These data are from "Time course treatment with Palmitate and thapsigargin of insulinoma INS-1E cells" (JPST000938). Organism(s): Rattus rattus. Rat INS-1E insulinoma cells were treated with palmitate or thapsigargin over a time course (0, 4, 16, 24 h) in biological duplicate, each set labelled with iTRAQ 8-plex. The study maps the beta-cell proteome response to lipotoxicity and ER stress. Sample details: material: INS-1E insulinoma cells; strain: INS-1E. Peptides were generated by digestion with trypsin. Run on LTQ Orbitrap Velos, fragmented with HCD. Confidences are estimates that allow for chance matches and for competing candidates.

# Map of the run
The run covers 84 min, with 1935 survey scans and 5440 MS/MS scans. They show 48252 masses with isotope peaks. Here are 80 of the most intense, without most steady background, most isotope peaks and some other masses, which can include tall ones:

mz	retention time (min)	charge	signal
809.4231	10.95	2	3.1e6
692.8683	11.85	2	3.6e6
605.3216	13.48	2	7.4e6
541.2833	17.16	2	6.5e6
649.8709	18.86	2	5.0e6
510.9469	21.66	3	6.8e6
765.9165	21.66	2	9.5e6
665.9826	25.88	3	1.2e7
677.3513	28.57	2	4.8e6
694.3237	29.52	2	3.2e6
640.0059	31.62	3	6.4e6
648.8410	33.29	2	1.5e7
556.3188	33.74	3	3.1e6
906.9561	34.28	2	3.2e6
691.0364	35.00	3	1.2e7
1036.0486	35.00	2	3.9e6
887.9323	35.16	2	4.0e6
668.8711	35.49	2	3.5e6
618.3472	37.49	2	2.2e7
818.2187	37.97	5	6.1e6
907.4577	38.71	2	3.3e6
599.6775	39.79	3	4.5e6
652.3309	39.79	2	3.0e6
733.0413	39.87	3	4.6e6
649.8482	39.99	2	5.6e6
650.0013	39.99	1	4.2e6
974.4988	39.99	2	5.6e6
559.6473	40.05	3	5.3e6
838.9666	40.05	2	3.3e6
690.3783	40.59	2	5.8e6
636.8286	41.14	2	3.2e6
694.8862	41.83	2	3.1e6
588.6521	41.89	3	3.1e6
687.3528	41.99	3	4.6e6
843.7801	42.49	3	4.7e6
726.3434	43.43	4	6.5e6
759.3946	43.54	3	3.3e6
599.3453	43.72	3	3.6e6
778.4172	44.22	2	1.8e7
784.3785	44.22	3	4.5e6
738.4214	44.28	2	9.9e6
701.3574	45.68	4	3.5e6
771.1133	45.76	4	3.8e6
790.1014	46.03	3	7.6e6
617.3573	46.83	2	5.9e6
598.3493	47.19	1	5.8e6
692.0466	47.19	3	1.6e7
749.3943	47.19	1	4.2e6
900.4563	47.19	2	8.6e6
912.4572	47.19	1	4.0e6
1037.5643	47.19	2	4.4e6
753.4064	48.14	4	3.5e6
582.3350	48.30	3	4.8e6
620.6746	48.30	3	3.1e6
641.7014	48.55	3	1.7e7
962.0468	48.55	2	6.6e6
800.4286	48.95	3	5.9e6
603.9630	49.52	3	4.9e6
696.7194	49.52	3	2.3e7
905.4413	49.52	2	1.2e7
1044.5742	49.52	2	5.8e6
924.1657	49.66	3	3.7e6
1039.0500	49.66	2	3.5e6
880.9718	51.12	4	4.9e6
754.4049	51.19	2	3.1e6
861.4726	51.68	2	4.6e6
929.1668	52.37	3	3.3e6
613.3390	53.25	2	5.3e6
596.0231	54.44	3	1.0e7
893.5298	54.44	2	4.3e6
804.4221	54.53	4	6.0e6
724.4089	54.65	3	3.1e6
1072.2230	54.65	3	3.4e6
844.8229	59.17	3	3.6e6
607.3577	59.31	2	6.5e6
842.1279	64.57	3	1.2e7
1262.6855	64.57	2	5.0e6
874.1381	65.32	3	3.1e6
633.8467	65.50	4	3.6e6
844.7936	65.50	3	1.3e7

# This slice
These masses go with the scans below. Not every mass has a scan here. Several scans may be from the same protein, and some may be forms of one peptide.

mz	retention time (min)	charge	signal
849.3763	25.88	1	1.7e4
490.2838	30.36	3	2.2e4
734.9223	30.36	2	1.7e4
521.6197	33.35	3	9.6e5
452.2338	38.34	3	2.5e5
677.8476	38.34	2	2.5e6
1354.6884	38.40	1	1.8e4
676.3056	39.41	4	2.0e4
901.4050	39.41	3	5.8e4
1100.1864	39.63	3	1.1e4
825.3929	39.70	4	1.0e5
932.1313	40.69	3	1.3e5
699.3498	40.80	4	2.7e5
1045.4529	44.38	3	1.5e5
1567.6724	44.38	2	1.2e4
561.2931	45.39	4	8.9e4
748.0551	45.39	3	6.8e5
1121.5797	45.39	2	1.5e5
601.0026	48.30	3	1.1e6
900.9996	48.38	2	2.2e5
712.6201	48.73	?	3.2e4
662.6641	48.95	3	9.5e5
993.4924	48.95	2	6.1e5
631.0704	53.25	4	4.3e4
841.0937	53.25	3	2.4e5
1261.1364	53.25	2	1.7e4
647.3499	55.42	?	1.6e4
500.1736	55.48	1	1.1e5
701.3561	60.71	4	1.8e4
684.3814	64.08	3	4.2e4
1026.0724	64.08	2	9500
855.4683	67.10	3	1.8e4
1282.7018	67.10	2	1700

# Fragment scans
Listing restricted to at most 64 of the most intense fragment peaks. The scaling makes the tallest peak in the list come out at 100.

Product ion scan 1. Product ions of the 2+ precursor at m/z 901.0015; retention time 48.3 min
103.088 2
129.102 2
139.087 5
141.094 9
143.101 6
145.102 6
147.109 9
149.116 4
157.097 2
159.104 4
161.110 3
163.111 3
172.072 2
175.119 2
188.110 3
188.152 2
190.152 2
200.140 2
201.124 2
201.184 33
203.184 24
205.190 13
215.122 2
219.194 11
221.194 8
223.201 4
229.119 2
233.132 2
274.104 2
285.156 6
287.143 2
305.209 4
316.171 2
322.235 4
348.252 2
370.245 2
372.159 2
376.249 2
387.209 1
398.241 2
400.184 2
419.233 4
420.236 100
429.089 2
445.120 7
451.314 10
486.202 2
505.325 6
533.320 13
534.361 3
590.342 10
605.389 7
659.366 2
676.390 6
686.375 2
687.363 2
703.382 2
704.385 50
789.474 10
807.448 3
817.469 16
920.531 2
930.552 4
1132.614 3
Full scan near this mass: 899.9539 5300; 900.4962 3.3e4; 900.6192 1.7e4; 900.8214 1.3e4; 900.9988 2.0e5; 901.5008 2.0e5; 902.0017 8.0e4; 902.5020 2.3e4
Peaks accounted for: y1 +K[+304.2054] 451.314 | b1 +[+304.2054]-D 420.236 | b2 +I 533.320 | b3 +G 590.342 | b4 +N 704.385 | b5 +I 817.469 | b6 +I 930.552 | b8 +SD 1132.614 | y2-CH4SO 534.361 | y3-CH4SO 605.389 | y5-CH4SO 807.448 | y6-CH4SO 920.531 | b4-H2O 686.375 | b4-NH3 687.363 | a2 505.325 | a4 676.390 | a5 789.474 | int GN 172.072 | int IS 201.124 | int SDA 274.104 | int IGN 285.156 | int IGNI 398.241 | intact tag 305.209
Peptide candidates: {"[+304.2054]-DIGNIISDAM[+15.9949]K[+304.2054]": "99%"}
From: 60 kDa heat shock protein, mitochondrial (Hspd1, P63039, Rattus norvegicus)

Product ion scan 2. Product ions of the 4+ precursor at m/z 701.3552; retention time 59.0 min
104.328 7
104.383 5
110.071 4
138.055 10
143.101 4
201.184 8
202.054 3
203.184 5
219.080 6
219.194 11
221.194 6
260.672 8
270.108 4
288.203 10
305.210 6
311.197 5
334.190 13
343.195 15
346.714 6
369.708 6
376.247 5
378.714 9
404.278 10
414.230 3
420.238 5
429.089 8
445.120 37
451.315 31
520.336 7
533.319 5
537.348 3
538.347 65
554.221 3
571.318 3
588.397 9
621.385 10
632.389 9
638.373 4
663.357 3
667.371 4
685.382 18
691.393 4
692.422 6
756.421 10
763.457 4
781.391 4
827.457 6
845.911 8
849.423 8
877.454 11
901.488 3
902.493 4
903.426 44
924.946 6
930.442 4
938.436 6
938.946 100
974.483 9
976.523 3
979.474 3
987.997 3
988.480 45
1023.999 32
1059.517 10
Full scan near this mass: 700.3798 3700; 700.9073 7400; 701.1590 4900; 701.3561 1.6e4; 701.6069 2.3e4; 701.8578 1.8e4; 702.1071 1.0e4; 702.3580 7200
Peaks accounted for: y1 +K[+304.2054] 451.315 | y2 +S 538.347 | y3 +M[+15.9949] 685.382 | y3++ 343.195 | y4 +A 756.421 | y4++ 378.714 | y5 +A 827.457 | y5++ 414.230 | y13++ 849.423 | b1 +[+304.2054]-V 404.278 | b4 +TGE 691.393 | b6 +AD 877.454 | b7 +V 976.523 | b12++ 781.391 | b13++ +E 845.911 | b14++ +D 903.426 | b15++ +A 938.946 | b16++ +V 988.480 | b17++ +A 1023.999 | b18++ +A 1059.517 | y2-H2O 520.336 | y2-H2O++ 260.672 | y3-CH4SO 621.385 | y3-H2O 667.371 | y3-CH4SO++ 311.197 | y3-H2O++ 334.190 | y4-CH4SO 692.422 | y4-CH4SO++ 346.714 | y4-H2O++ 369.708 | y5-CH4SO 763.457 | b16-H2O++ 979.474 | int AM[+15.9949] 219.080 | immonium H 110.071 | intact tag 305.210
Peptide candidates: {"[+304.2054]-VTGEADVEFATHEDAVAAM[+15.9949]SK[+304.2054]": "90%"}
From: Heterogeneous nuclear ribonucleoprotein H (Hnrnph1, Q8VHV7, Rattus norvegicus)

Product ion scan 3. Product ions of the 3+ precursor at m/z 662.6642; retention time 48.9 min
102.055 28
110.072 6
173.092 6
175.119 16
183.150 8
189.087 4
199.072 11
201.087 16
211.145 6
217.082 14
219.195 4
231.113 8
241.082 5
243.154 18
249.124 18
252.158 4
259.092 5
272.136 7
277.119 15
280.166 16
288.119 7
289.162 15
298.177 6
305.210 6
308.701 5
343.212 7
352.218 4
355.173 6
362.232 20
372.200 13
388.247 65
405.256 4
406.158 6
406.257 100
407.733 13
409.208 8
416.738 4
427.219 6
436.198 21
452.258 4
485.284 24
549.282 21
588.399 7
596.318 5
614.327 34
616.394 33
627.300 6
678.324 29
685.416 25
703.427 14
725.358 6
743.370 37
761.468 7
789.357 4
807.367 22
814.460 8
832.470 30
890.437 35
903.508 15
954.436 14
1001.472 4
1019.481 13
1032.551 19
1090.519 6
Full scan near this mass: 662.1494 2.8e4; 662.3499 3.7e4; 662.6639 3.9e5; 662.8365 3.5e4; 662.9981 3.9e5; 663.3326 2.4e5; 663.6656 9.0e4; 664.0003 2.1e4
Peaks accounted for: y1 +R 175.119 | y2 +N 289.162 | y3 +M[+15.9949] 436.198 | y4 +I 549.282 | y5 +E 678.324 | y6 +E 807.367 | y7 +F 954.436 | b1 +[+304.2054]-T 406.257 | b3 +PL 616.394 | b4 +S 703.427 | b5 +E 832.470 | b6 +A 903.508 | b7 +E 1032.551 | y2-NH3 272.136 | y3-CH4SO 372.200 | y4-CH4SO 485.284 | y5-CH4SO 614.327 | y6-CH4SO 743.370 | y6-H2O 789.357 | y7-CH4SO 890.437 | y8-CH4SO 1019.481 | y9-CH4SO 1090.519 | b4-H2O 685.416 | b5-H2O 814.460 | a3 588.399 | int EA-CO 173.092 | int PL-CO 183.150 | int SE-CO 189.087 | int SE-H2O 199.072 | int EA 201.087 | int PL 211.145 | int SE 217.082 | int EE-H2O 241.082 | int EF-CO 249.124 | int EE 259.092 | int EF 277.119 | int PLS-H2O 280.166 | int SEA 288.119 | int PLS 298.177 | int EFE 406.158 | int PLSE 427.219 | int PLSEAE 627.300 | immonium E 102.055 | intact tag 305.210
Peptide candidates: {"[+304.2054]-TPLSEAEFEEIM[+15.9949]NR": "99%"}
From: Cleavage and polyadenylation specificity factor subunit 6 (Cpsf6, A6IGS9, Rattus norvegicus)

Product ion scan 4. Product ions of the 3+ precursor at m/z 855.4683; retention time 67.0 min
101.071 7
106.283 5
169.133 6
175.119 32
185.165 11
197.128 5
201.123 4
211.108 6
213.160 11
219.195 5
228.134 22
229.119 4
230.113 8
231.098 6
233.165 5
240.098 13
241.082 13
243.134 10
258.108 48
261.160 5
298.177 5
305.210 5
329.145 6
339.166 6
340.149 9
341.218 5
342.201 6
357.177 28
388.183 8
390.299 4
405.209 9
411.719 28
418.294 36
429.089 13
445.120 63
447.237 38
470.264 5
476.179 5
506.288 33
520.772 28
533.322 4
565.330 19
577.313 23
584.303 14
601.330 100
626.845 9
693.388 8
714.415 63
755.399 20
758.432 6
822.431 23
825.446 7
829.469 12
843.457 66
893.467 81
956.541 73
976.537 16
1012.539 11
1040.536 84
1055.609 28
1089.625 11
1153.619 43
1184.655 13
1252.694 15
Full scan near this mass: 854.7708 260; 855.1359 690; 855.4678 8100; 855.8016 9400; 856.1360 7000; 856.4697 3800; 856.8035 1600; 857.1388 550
Peaks accounted for: y1 +R 175.119 | y3 +TE 405.209 | y5 +PV 601.330 | y6 +L 714.415 | y7 +E 843.457 | y8 +I 956.541 | y9 +V 1055.609 | y10 +E 1184.655 | b1 +[+304.2054]-I 418.294 | b2 +M[+15.9949] 565.330 | b3 +Q 693.388 | b4 +E 822.431 | b5 +A 893.467 | b6 +F 1040.536 | b7 +L 1153.619 | b8 +V 1252.694 | y3-NH3 388.183 | y5-NH3 584.303 | y7-H2O 825.446 | y8-NH3++ 470.264 | b4-CH4SO 758.432 | b5-CH4SO 829.469 | b6-CH4SO 976.537 | b7-CH4SO 1089.625 | a1 390.299 | a6 1012.539 | int PV-CO 169.133 | int LV-CO 185.165 | int PV 197.128 | int VT 201.123 | int EV-H2O 211.108 | int LV 213.160 | int VQ 228.134 | int EV 229.119 | int QE-CO 230.113 | int TE 231.098 | int FL-CO 233.165 | int QE-H2O 240.098 | int IE 243.134 | int QE 258.108 | int FL 261.160 | int PVT 298.177 | int QEA 329.145 | int VQE-H2O 339.166 | int LVQ 341.218 | int EVI 342.201 | int VQE 357.177 | int M[+15.9949]QEA 476.179 | immonium Q 101.071 | intact tag 305.210
Peptide candidates: {"[+304.2054]-IM[+15.9949]QEAFLVQEVIELPVTER": "99%"}
From: Potential RabGAP (Tbc1d10a, Q566D9, Rattus norvegicus)

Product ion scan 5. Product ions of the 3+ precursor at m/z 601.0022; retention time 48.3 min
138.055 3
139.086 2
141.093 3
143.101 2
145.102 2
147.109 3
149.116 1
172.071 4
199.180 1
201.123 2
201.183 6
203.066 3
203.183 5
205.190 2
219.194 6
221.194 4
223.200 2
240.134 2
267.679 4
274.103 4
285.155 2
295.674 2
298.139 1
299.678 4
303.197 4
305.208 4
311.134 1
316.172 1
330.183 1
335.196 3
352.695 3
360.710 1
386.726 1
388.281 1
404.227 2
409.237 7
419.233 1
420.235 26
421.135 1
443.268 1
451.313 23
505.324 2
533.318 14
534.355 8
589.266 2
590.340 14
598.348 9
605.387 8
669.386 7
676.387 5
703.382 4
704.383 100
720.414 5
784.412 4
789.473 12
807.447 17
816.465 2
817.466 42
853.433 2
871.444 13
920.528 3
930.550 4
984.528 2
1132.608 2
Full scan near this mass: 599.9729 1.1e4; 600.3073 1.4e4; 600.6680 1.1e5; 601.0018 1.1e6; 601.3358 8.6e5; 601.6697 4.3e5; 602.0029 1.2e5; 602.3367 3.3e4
Same neutral mass as scan 1, in a different charge state and at about the same time. Recurring here: scan 1's b1, b2, b3, b4, b5, b6, b8 and y1.
Peaks accounted for: y1 +K[+304.2054] 451.313 | y2 +M[+15.9949] 598.348 | y2++ 299.678 | y3 +A 669.386 | y3++ 335.196 | y4 +D 784.412 | y5 +S 871.444 | y6 +I 984.528 | b1 +[+304.2054]-D 420.235 | b2 +I 533.318 | b3 +G 590.340 | b4 +N 704.383 | b5 +I 817.466 | b6 +I 930.550 | b8 +SD 1132.608 | y2-CH4SO 534.355 | y2-CH4SO++ 267.679 | y3-CH4SO 605.387 | y3-CH4SO++ 303.197 | y4-CH4SO 720.414 | y5-CH4SO 807.447 | y5-H2O 853.433 | y6-CH4SO 920.528 | a2 505.324 | a4 676.387 | a5 789.473 | int GN 172.071 | int IS 201.123 | int SD 203.066 | int SDA 274.103 | int IGN 285.155 | int SDAM[+15.9949] 421.135 | intact tag 305.208
Peptide candidates: {"[+304.2054]-DIGNIISDAM[+15.9949]K[+304.2054]": "99%"}
From: 60 kDa heat shock protein, mitochondrial (Hspd1, P63039, Rattus norvegicus)

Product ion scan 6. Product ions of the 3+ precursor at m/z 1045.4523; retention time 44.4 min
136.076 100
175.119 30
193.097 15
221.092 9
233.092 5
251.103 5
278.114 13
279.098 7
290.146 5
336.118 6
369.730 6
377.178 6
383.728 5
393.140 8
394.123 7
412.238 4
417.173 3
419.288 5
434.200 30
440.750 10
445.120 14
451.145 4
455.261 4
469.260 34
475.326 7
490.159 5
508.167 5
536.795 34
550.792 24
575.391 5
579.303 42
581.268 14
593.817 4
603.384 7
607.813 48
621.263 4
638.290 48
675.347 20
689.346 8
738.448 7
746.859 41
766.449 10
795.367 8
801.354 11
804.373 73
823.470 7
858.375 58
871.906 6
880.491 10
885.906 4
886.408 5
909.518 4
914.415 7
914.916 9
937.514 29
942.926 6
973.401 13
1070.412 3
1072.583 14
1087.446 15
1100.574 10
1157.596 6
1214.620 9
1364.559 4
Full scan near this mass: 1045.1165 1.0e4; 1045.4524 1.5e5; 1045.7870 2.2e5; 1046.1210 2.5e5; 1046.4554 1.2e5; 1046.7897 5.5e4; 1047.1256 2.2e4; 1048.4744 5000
Peaks accounted for: y1 +R 175.119 | y2 +D 290.146 | y3 +S 377.178 | y4 +G 434.200 | y5 +F 581.268 | y6 +G 638.290 | y7 +Y 801.354 | y8 +G 858.375 | y9 +D 973.401 | y10 +N 1087.446 | y13 +GGY 1364.559 | b1 +[+304.2054]-R[+14.0157] 475.326 | b3 +GA 603.384 | b4 +Y 766.449 | b4++ 383.728 | b5 +G 823.470 | b5++ 412.238 | b6 +G 880.491 | b6++ 440.750 | b7 +G 937.514 | b7++ 469.260 | b8 +Y 1100.574 | b8++ 550.792 | b9 +G 1157.596 | b9++ 579.303 | b10 +G 1214.620 | b10++ 607.813 | b11++ +Y 689.346 | b12++ +D 746.859 | b13++ +D 804.373 | b14++ +Y 885.906 | b15++ +G 914.415 | b16++ +G 942.926 | y4-NH3 417.173 | y6-NH3 621.263 | y10-NH3 1070.412 | b13-H2O++ 795.367 | a3 575.391 | a4 738.448 | a7 909.518 | a8 1072.583 | int YG-CO 193.097 | int YG 221.092 | int YD-CO 251.103 | int YN 278.114 | int YD 279.098 | int GYD 336.118 | int YND 393.140 | int YDD 394.123 | int GYDD 451.145 | immonium Y 136.076 | b14++ isotope 886.408 | b15++ isotope 914.916
Peptide candidates: {"[+304.2054]-R[+14.0157]GAYGGGYGGYDDYGGYNDGYGFGSDR": "90%"}
From: Heterogeneous nuclear ribonucleoprotein H2 (Hnrnph2, Q6AY09, Rattus norvegicus)

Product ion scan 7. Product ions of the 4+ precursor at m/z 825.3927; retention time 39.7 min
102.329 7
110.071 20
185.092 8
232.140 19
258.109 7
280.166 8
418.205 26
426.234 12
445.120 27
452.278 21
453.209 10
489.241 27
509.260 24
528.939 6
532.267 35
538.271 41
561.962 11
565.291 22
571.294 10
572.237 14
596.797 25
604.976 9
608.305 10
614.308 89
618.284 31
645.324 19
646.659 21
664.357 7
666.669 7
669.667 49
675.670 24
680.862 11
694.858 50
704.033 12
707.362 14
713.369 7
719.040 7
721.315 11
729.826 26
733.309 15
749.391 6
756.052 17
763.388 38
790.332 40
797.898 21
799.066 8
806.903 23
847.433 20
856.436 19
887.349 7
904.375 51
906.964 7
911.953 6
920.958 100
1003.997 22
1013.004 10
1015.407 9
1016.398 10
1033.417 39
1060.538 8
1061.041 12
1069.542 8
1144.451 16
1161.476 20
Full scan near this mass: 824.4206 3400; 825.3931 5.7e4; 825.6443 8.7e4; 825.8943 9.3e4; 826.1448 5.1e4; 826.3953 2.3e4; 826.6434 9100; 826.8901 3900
Peaks accounted for: y2 +GR 232.140 | y4 +GE 418.205 | y5 +A 489.241 | y6 +E 618.284 | y7 +D 733.309 | y8 +G 790.332 | y9 +N 904.375 | y10 +E 1033.417 | y11 +Q 1161.476 | y14++ +PSI 729.826 | b1 +[+304.2054]-F 452.278 | b3 +PD 664.357 | b7++ 596.797 | b8++ +P 645.324 | b9++ +V 694.858 | b10++ +H 763.388 | b10+++ 509.260 | b11++ +S 806.903 | b11+++ 538.271 | b12++ +V 856.436 | b12+++ 571.294 | b13++ +E 920.958 | b13+++ 614.308 | b14+++ +P 646.659 | b15++ +S 1013.004 | b15+++ 675.670 | b16++ +I 1069.542 | b16+++ 713.369 | b17+++ +Q 756.052 | b18+++ +E 799.066 | y9-NH3 887.349 | y10-H2O 1015.407 | y10-NH3 1016.398 | y11-NH3 1144.451 | y11-H2O++ 572.237 | y14-NH3++ 721.315 | b6-H2O 1060.538 | b11-H2O++ 797.898 | b12-H2O++ 847.433 | b13-H2O++ 911.953 | b15-H2O++ 1003.997 | int PS 185.092 | int QE 258.109 | int PSIQ 426.234 | int HSVE 453.209 | immonium H 110.071
Peptide candidates: {"[+304.2054]-FPDREENPVHSVEPSIQENGDEAGEGR": "99%"}
From: Vigilin (Hdlbp, Q9Z1A6, Rattus norvegicus)

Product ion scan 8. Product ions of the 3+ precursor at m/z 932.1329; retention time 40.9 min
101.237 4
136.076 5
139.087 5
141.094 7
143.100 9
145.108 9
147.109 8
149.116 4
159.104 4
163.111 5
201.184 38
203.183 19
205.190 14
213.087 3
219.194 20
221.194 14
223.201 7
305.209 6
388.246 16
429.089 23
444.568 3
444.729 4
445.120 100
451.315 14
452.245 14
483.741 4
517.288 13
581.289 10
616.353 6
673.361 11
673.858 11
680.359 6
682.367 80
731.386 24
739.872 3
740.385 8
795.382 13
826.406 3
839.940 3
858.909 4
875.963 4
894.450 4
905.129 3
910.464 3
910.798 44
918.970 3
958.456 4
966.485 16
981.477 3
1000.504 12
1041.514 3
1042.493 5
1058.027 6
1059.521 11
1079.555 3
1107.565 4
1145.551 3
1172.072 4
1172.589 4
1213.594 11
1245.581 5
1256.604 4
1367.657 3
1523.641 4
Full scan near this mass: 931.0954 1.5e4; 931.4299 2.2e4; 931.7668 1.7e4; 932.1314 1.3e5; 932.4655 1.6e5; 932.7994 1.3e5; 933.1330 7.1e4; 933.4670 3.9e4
Peaks accounted for: y1 +K[+304.2054] 451.315 | y3 +C[+57.0215]E 740.385 | y5 +PE 966.485 | y5++ 483.741 | y6 +L 1079.555 | y8++ +QR 682.367 | y9++ +D 739.872 | y11++ +TV 839.940 | y13++ +SA 918.970 | y14++ +Y 1000.504 | y15++ +D 1058.027 | y16++ +V 1107.565 | y17++ +E 1172.072 | b1 +[+304.2054]-M[+15.9949] 452.245 | b2 +E 581.289 | b3 +V 680.359 | b4 +D 795.382 | b5 +Y 958.456 | y8-H2O++ 673.361 | y8-NH3++ 673.858 | y13-NH3++ 910.464 | b2-CH4SO 517.288 | b3-CH4SO 616.353 | b4-CH4SO 731.386 | b5-CH4SO 894.450 | b6-CH4SO 981.477 | b10-CH4SO 1367.657 | precursor-CH4SO+++ 910.798 | immonium Y 136.076 | intact tag 305.209 | y17++ isotope 1172.589
Peptide candidates: {"[+304.2054]-M[+15.9949]EVDYSATVDQRLPEC[+57.0215]EK[+304.2054]": "99%"}
From: 26S proteasome non-ATPase regulatory subunit 12 (Psmd12, Q5XIC6, Rattus norvegicus)

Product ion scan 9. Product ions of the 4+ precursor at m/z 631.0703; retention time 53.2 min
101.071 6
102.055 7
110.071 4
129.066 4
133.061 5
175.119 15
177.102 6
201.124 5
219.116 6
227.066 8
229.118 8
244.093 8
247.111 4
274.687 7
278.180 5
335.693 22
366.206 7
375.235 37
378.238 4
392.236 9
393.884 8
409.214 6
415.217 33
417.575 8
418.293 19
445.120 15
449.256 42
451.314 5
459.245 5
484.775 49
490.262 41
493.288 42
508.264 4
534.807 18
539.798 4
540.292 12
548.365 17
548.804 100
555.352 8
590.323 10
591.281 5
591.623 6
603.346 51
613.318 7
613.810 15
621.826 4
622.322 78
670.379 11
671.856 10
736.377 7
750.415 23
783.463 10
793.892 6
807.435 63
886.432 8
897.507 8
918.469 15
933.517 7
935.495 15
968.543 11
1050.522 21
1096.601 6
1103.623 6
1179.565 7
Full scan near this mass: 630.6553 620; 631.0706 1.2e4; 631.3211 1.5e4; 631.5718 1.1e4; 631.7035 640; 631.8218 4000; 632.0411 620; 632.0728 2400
Peaks accounted for: y1 +R 175.119 | y3 +SL 375.235 | y4 +D 490.262 | y5 +L 603.346 | y6 +F 750.415 | y7 +G 807.435 | y8 +Q 935.495 | y9 +D 1050.522 | y10 +E 1179.565 | b1 +[+304.2054]-L 418.293 | b2 +H 555.352 | b2++ 278.180 | b3 +D 670.379 | b3++ 335.693 | b4 +I 783.463 | b4++ 392.236 | b5 +N 897.507 | b5++ 449.256 | b6 +A 968.543 | b6++ 484.775 | b7 +Q 1096.601 | b7++ 548.804 | b8++ +M[+15.9949] 622.322 | b9++ +V 671.856 | b10++ +E 736.377 | b11++ +D 793.892 | b13++ +QG 886.432 | y8-NH3 918.469 | y8-H2O++ 459.245 | b7-H2O++ 539.798 | b7-NH3++ 540.292 | b8-H2O++ 613.318 | b8-NH3++ 613.810 | int SL 201.124 | int M[+15.9949]V-CO 219.116 | int DI 229.118 | int DQ 244.093 | int M[+15.9949]V 247.111 | immonium Q 101.071 | immonium E 102.055 | immonium H 110.071
Peptide candidates: {"[+304.2054]-LHDINAQM[+15.9949]VEDQGFLDSLR": "99%"}
From: AP-2 complex subunit beta (Ap2b1, P62944, Rattus norvegicus)

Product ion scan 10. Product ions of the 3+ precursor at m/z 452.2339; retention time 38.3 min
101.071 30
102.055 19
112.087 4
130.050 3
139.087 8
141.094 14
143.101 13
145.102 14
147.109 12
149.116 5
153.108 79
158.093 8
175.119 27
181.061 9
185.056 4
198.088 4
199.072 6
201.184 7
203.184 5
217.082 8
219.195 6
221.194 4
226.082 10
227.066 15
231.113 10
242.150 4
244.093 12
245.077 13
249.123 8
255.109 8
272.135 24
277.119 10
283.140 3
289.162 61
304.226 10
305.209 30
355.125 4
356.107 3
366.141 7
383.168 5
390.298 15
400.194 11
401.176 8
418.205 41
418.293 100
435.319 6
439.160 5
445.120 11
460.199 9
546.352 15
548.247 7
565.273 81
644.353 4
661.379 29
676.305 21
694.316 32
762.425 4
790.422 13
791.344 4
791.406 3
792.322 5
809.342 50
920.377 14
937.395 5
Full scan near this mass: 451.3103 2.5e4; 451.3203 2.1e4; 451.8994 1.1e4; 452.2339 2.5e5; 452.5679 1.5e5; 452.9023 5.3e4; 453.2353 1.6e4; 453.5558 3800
Peaks accounted for: y1 +R 175.119 | y2 +N 289.162 | y3 +E 418.205 | y4 +F 565.273 | y4++ 283.140 | y5 +E 694.316 | y6 +D 809.342 | y7 +Q 937.395 | b1 +[+304.2054]-L 418.293 | b2 +Q 546.352 | b3 +D 661.379 | b4 +E 790.422 | y1-NH3 158.093 | y2-NH3 272.135 | y3-H2O 400.194 | y3-NH3 401.176 | y4-NH3 548.247 | y5-H2O 676.305 | y6-NH3 792.322 | y7-NH3 920.377 | y7-H2O++ 460.199 | b3-NH3 644.353 | a1 390.298 | a4 762.425 | int DE-CO 217.082 | int DE-H2O 227.066 | int QD 244.093 | int DE 245.077 | int EF-CO 249.123 | int EF 277.119 | immonium Q 101.071 | immonium E 102.055 | immonium R-NH3 112.087 | intact tag 305.209
Peptide candidates: {"[+304.2054]-LQDEFENR": "99%"}
From: Eukaryotic translation initiation factor 4 gamma 2 (Eif4g2, A0ABZ3NNC4, Rattus norvegicus)

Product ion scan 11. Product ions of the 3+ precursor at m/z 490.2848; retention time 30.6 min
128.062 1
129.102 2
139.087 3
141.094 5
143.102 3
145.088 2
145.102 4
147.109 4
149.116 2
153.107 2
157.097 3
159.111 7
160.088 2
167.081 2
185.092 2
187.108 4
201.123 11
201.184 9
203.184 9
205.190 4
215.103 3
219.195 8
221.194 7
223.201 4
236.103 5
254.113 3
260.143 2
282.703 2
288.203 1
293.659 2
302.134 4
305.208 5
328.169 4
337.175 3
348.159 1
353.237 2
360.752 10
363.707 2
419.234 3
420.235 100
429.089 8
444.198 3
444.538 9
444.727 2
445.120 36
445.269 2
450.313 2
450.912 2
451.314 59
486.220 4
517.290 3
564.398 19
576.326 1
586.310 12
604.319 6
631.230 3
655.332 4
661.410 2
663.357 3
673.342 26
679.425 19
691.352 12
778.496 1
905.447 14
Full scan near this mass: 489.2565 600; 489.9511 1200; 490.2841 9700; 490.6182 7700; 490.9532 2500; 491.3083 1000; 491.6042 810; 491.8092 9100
Peaks accounted for: y1 +K[+304.2054] 451.314 | y2 +I 564.398 | y2++ 282.703 | y3 +D 679.425 | y4 +V 778.496 | b1 +[+304.2054]-D 420.235 | b2 +P 517.290 | b3 +S 604.319 | b4 +S 691.352 | b6 +VD 905.447 | y3-H2O 661.410 | b3-H2O 586.310 | b4-H2O 673.342 | a3 576.326 | a4 663.357 | int PS-CO 157.097 | int SV-CO 159.111 | int PS-H2O 167.081 | int PS 185.092 | int SV 187.108 | int VD 215.103 | int SVD 302.134 | int PSSVD 486.220 | intact tag 305.208
Peptide candidates: {"[+304.2054]-DPSSVDIK[+304.2054]": "99%"}
From: Tyrosine-protein phosphatase non-receptor type 1 (Ptpn1, P20417, Rattus norvegicus)

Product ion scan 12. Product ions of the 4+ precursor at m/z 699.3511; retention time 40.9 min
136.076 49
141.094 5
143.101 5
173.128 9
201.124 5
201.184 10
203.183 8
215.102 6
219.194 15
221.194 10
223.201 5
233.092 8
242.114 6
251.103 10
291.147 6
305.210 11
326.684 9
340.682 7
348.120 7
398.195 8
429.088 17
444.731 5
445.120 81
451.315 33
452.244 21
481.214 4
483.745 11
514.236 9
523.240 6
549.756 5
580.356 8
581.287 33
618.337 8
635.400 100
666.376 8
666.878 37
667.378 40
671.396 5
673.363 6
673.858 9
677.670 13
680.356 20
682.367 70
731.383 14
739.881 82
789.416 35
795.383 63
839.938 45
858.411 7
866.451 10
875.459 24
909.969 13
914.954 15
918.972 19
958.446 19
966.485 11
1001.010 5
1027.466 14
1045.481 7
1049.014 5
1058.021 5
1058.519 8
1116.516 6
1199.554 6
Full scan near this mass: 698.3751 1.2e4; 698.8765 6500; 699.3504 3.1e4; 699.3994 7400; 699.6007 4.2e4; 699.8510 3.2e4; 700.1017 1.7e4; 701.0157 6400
Same neutral mass as scan 8, in a different charge state and at about the same time. The peaks in common include scan 8's y1, y5, y5++, y8++, y9++, y11++, y13++ and y15++.
Peaks accounted for: y1 +K[+304.2054] 451.315 | y2 +E 580.356 | y5 +PEC[+57.0215] 966.485 | y5++ 483.745 | y7++ +RL 618.337 | y8++ +Q 682.367 | y9++ +D 739.881 | y10++ +V 789.416 | y11++ +T 839.938 | y12++ +A 875.459 | y13++ +S 918.972 | y15++ +DY 1058.021 | b1 +[+304.2054]-M[+15.9949] 452.244 | b2 +E 581.287 | b3 +V 680.356 | b4 +D 795.383 | b5 +Y 958.446 | b6 +S 1045.481 | b7 +A 1116.516 | b12++ 858.411 | b13++ +L 914.954 | y8-H2O++ 673.363 | y8-NH3++ 673.858 | y12-H2O++ 866.451 | y13-H2O++ 909.969 | y15-H2O++ 1049.014 | b4-CH4SO 731.383 | b6-H2O 1027.466 | b8-H2O 1199.554 | int TV-CO 173.128 | int TV 201.124 | int VD 215.102 | int YS-H2O 233.092 | int YS 251.103 | immonium Y 136.076 | intact tag 305.210 | y15++ isotope 1058.519
Peptide candidates: {"[+304.2054]-M[+15.9949]EVDYSATVDQRLPEC[+57.0215]EK[+304.2054]": "99%"}
From: 26S proteasome non-ATPase regulatory subunit 12 (Psmd12, Q5XIC6, Rattus norvegicus)

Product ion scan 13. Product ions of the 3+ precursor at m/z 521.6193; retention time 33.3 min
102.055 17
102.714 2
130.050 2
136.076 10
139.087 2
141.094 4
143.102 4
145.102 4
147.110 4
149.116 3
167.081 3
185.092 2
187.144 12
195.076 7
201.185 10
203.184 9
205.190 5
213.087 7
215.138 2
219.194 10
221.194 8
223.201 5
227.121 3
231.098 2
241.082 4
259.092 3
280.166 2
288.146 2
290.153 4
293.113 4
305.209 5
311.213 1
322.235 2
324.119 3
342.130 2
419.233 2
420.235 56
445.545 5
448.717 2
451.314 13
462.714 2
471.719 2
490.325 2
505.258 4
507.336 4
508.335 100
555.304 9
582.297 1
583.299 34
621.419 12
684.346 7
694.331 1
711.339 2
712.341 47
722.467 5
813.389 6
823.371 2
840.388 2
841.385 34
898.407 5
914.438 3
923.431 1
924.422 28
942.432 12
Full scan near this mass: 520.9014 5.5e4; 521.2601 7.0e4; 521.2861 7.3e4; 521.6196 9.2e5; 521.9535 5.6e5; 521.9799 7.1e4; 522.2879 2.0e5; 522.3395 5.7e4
Peaks accounted for: y1 +K[+304.2054] 451.314 | y2 +G 508.335 | y3 +I 621.419 | y3++ 311.213 | y4 +T 722.467 | b1 +[+304.2054]-D 420.235 | b2 +Y 583.299 | b3 +E 712.341 | b4 +E 841.385 | b5 +T 942.432 | y2-H2O 490.325 | b3-H2O 694.331 | b4-H2O 823.371 | b5-H2O 924.422 | a2 555.304 | a3 684.346 | a4 813.389 | a5 914.438 | int TI-CO 187.144 | int ET-H2O 213.087 | int TI 215.138 | int ET 231.098 | int EE-H2O 241.082 | int EE 259.092 | int YE 293.113 | immonium E 102.055 | immonium Y 136.076 | intact tag 305.209
Peptide candidates: {"[+304.2054]-DYEETIGK[+304.2054]": "99%"}
From: Alpha-aminoadipic semialdehyde dehydrogenase (Aldh7a1, Q64057, Rattus norvegicus)

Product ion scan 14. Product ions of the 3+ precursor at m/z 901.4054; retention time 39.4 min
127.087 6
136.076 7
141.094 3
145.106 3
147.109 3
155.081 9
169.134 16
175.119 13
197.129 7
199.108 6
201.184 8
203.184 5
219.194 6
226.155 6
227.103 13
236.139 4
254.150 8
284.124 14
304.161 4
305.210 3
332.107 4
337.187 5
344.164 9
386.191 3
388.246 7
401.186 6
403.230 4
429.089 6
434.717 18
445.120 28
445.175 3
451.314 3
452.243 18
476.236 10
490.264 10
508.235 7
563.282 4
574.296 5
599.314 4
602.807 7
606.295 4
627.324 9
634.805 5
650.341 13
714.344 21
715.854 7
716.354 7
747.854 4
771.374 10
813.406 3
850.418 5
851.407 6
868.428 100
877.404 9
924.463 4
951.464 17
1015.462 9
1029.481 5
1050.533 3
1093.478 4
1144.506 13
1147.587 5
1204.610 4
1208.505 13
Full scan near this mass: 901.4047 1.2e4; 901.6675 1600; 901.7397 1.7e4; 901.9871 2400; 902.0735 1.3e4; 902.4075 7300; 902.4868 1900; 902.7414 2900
Peaks accounted for: y1 +R 175.119 | y2 +E 304.161 | y3 +V 403.230 | y4 +S 490.264 | y5 +H 627.324 | y7 +GS 771.374 | y7++ 386.191 | y8 +P 868.428 | y8++ 434.717 | y9 +M[+15.9949] 1015.462 | y9++ 508.235 | y11++ +PV 606.295 | y12++ +G 634.805 | y14++ +PE 747.854 | b1 +[+304.2054]-M[+15.9949] 452.243 | b2 +F 599.314 | b3 +D 714.344 | b4 +Y 877.404 | b6 +TD 1093.478 | b7 +D 1208.505 | y8-H2O 850.418 | y8-NH3 851.407 | y9-CH4SO 951.464 | y9-CH4SO++ 476.236 | y10-CH4SO 1050.533 | y11-CH4SO 1147.587 | y11-CH4SO++ 574.296 | y12-CH4SO 1204.610 | y12-CH4SO++ 602.807 | y14-CH4SO++ 715.854 | b3-CH4SO 650.341 | b4-CH4SO 813.406 | b6-CH4SO 1029.481 | b7-CH4SO 1144.506 | int GP-CO 127.087 | int GP 155.081 | int PV-CO 169.134 | int PV 197.129 | int PE-CO 199.108 | int PE 227.103 | int GPV 254.150 | int PEG 284.124 | int TDD 332.107 | int PVM[+15.9949] 344.164 | int GPVM[+15.9949] 401.186 | immonium Y 136.076 | intact tag 305.210 | y14-CH4SO++ isotope 716.354
Peptide candidates: {"[+304.2054]-M[+15.9949]FDYTDDPEGPVM[+15.9949]PGSHSVER": "99%"}
From: Nuclear cap-binding protein subunit 1 (Ncbp1, Q56A27, Rattus norvegicus)

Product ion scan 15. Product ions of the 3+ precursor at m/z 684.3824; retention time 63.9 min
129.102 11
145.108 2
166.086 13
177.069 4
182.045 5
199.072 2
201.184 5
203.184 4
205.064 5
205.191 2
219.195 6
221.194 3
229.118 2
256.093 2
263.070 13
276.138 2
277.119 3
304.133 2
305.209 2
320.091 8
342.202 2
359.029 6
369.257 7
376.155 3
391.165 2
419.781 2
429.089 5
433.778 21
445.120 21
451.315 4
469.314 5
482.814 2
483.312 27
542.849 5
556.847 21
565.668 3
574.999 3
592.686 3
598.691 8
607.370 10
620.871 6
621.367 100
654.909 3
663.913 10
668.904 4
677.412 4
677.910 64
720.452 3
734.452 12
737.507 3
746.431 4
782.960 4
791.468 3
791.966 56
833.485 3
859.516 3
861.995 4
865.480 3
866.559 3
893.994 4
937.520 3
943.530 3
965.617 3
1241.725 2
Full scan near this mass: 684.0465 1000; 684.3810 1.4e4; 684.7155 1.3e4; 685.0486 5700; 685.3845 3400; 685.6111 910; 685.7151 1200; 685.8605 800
Peaks accounted for: y1 +F 166.086 | b1 +[+304.2054]-K[+304.2054] 737.507 | b1++ 369.257 | b2 +E 866.559 | b2++ 433.778 | b3 +V 965.617 | b3++ 483.312 | b4++ +F 556.847 | b5 +E 1241.725 | b5++ 621.367 | b6++ +L 677.910 | b7++ +L 734.452 | b8++ +D 791.966 | b9++ +M[+15.9949] 865.480 | b10++ +G 893.994 | b11++ +V 943.530 | b6-H2O++ 668.904 | b8-H2O++ 782.960 | int M[+15.9949]G-CO 177.069 | int M[+15.9949]G 205.064 | int EV 229.118 | int DM[+15.9949] 263.070 | int FE 277.119 | int M[+15.9949]GV 304.133 | int DM[+15.9949]G 320.091 | int LLD 342.202 | int LDM[+15.9949] 376.155 | intact tag 305.209
Peptide candidates: {"[+304.2054]-K[+304.2054]EVFELLDM[+15.9949]GVF": "99%"}
From: Protein CMSS1 (Cmss1, Q5FVR6, Rattus norvegicus)

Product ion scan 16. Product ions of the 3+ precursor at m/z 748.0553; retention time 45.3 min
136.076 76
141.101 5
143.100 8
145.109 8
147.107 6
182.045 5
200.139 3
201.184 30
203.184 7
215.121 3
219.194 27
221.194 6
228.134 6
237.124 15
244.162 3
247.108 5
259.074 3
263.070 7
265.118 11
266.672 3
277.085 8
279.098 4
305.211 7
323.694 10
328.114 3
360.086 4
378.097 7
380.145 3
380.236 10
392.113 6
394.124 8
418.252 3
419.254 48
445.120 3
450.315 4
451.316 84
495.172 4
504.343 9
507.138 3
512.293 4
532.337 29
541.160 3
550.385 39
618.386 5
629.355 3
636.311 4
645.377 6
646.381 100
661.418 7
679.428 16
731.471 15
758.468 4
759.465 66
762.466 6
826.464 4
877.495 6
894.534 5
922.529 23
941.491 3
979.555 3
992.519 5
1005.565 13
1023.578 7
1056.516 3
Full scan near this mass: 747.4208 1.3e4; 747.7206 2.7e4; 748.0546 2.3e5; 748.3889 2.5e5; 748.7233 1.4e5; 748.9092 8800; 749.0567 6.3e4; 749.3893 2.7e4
Peaks accounted for: y1 +K[+304.2054] 451.316 | y2 +V 550.385 | y3 +E 679.428 | y4 +M[+15.9949] 826.464 | y5 +D 941.491 | y6 +D 1056.516 | b1 +[+304.2054]-N 419.254 | b2 +I 532.337 | b3 +N 646.381 | b4 +I 759.465 | b5 +Y 922.529 | b6 +T 1023.578 | y3-H2O 661.418 | y4-CH4SO 762.466 | y5-CH4SO 877.495 | y6-CH4SO 992.519 | b3-NH3 629.355 | b6-H2O 1005.565 | a2 504.343 | a3 618.386 | a4 731.471 | a5 894.534 | int IN-CO 200.139 | int IN 228.134 | int YT-CO 237.124 | int YT-H2O 247.108 | int M[+15.9949]E-H2O 259.074 | int DM[+15.9949] 263.070 | int YT 265.118 | int M[+15.9949]E 277.085 | int YD 279.098 | int DDM[+15.9949] 378.097 | int TYD 380.145 | int DM[+15.9949]E 392.113 | int YDD 394.124 | int TYDD 495.172 | int DDM[+15.9949]E 507.138 | int YDDM[+15.9949] 541.160 | immonium Y 136.076 | intact tag 305.211
Peptide candidates: {"[+304.2054]-NINIYTYDDM[+15.9949]EVK[+304.2054]": "99%"}
From: Stathmin-2 (Stmn2, P21818, Rattus norvegicus)

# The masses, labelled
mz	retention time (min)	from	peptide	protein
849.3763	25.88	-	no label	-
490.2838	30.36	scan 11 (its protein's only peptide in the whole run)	[+304.2054]-DPSSVDIK[+304.2054]	Ptpn1 (rests on one peptide)
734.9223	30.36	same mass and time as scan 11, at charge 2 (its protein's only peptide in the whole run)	[+304.2054]-DPSSVDIK[+304.2054]	Ptpn1 (rests on one peptide)
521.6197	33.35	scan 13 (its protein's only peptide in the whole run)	[+304.2054]-DYEETIGK[+304.2054]	Aldh7a1 (rests on one peptide)
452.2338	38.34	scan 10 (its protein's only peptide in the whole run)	[+304.2054]-LQDEFENR	Eif4g2 (rests on one peptide)
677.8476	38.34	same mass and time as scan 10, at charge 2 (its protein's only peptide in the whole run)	[+304.2054]-LQDEFENR	Eif4g2 (rests on one peptide)
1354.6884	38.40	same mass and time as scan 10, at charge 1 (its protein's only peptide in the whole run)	[+304.2054]-LQDEFENR	Eif4g2 (rests on one peptide)
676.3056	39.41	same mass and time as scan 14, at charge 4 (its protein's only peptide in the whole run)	[+304.2054]-M[+15.9949]FDYTDDPEGPVM[+15.9949]PGSHSVER	Ncbp1 (rests on one peptide)
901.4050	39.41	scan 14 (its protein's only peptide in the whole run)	[+304.2054]-M[+15.9949]FDYTDDPEGPVM[+15.9949]PGSHSVER	Ncbp1 (rests on one peptide)
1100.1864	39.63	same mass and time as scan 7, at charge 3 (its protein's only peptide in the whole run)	[+304.2054]-FPDREENPVHSVEPSIQENGDEAGEGR	Hdlbp (rests on one peptide)
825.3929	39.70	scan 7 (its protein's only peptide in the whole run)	[+304.2054]-FPDREENPVHSVEPSIQENGDEAGEGR	Hdlbp (rests on one peptide)
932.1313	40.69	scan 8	[+304.2054]-M[+15.9949]EVDYSATVDQRLPEC[+57.0215]EK[+304.2054]	Psmd12
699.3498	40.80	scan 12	[+304.2054]-M[+15.9949]EVDYSATVDQRLPEC[+57.0215]EK[+304.2054]	Psmd12
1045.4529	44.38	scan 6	[+304.2054]-R[+14.0157]GAYGGGYGGYDDYGGYNDGYGFGSDR	Hnrnph2
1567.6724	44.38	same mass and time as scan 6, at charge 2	[+304.2054]-R[+14.0157]GAYGGGYGGYDDYGGYNDGYGFGSDR	Hnrnph2
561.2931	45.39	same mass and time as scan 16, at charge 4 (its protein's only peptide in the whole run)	[+304.2054]-NINIYTYDDM[+15.9949]EVK[+304.2054]	Stmn2 (rests on one peptide)
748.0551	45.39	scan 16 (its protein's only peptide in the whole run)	[+304.2054]-NINIYTYDDM[+15.9949]EVK[+304.2054]	Stmn2 (rests on one peptide)
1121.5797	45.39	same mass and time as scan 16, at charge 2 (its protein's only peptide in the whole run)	[+304.2054]-NINIYTYDDM[+15.9949]EVK[+304.2054]	Stmn2 (rests on one peptide)
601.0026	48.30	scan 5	[+304.2054]-DIGNIISDAM[+15.9949]K[+304.2054]	Hspd1
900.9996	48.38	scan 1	[+304.2054]-DIGNIISDAM[+15.9949]K[+304.2054]	Hspd1
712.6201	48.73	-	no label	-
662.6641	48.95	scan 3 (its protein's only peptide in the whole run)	[+304.2054]-TPLSEAEFEEIM[+15.9949]NR	Cpsf6 (rests on one peptide)
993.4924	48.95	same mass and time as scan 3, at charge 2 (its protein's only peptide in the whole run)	[+304.2054]-TPLSEAEFEEIM[+15.9949]NR	Cpsf6 (rests on one peptide)
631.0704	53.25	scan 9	[+304.2054]-LHDINAQM[+15.9949]VEDQGFLDSLR	Ap2b1
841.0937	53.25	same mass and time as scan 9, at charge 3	[+304.2054]-LHDINAQM[+15.9949]VEDQGFLDSLR	Ap2b1
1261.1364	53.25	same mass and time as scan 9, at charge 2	[+304.2054]-LHDINAQM[+15.9949]VEDQGFLDSLR	Ap2b1
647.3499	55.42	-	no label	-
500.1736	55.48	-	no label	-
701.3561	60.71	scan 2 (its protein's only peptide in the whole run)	[+304.2054]-VTGEADVEFATHEDAVAAM[+15.9949]SK[+304.2054]	Hnrnph1 (rests on one peptide)
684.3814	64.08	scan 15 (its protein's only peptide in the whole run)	[+304.2054]-K[+304.2054]EVFELLDM[+15.9949]GVF	Cmss1 (rests on one peptide)
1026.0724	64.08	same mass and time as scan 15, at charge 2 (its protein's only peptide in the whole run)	[+304.2054]-K[+304.2054]EVFELLDM[+15.9949]GVF	Cmss1 (rests on one peptide)
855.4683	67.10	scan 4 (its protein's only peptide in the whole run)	[+304.2054]-IM[+15.9949]QEAFLVQEVIELPVTER	Tbc1d10a (rests on one peptide)
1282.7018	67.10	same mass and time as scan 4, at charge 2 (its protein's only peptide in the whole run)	[+304.2054]-IM[+15.9949]QEAFLVQEVIELPVTER	Tbc1d10a (rests on one peptide)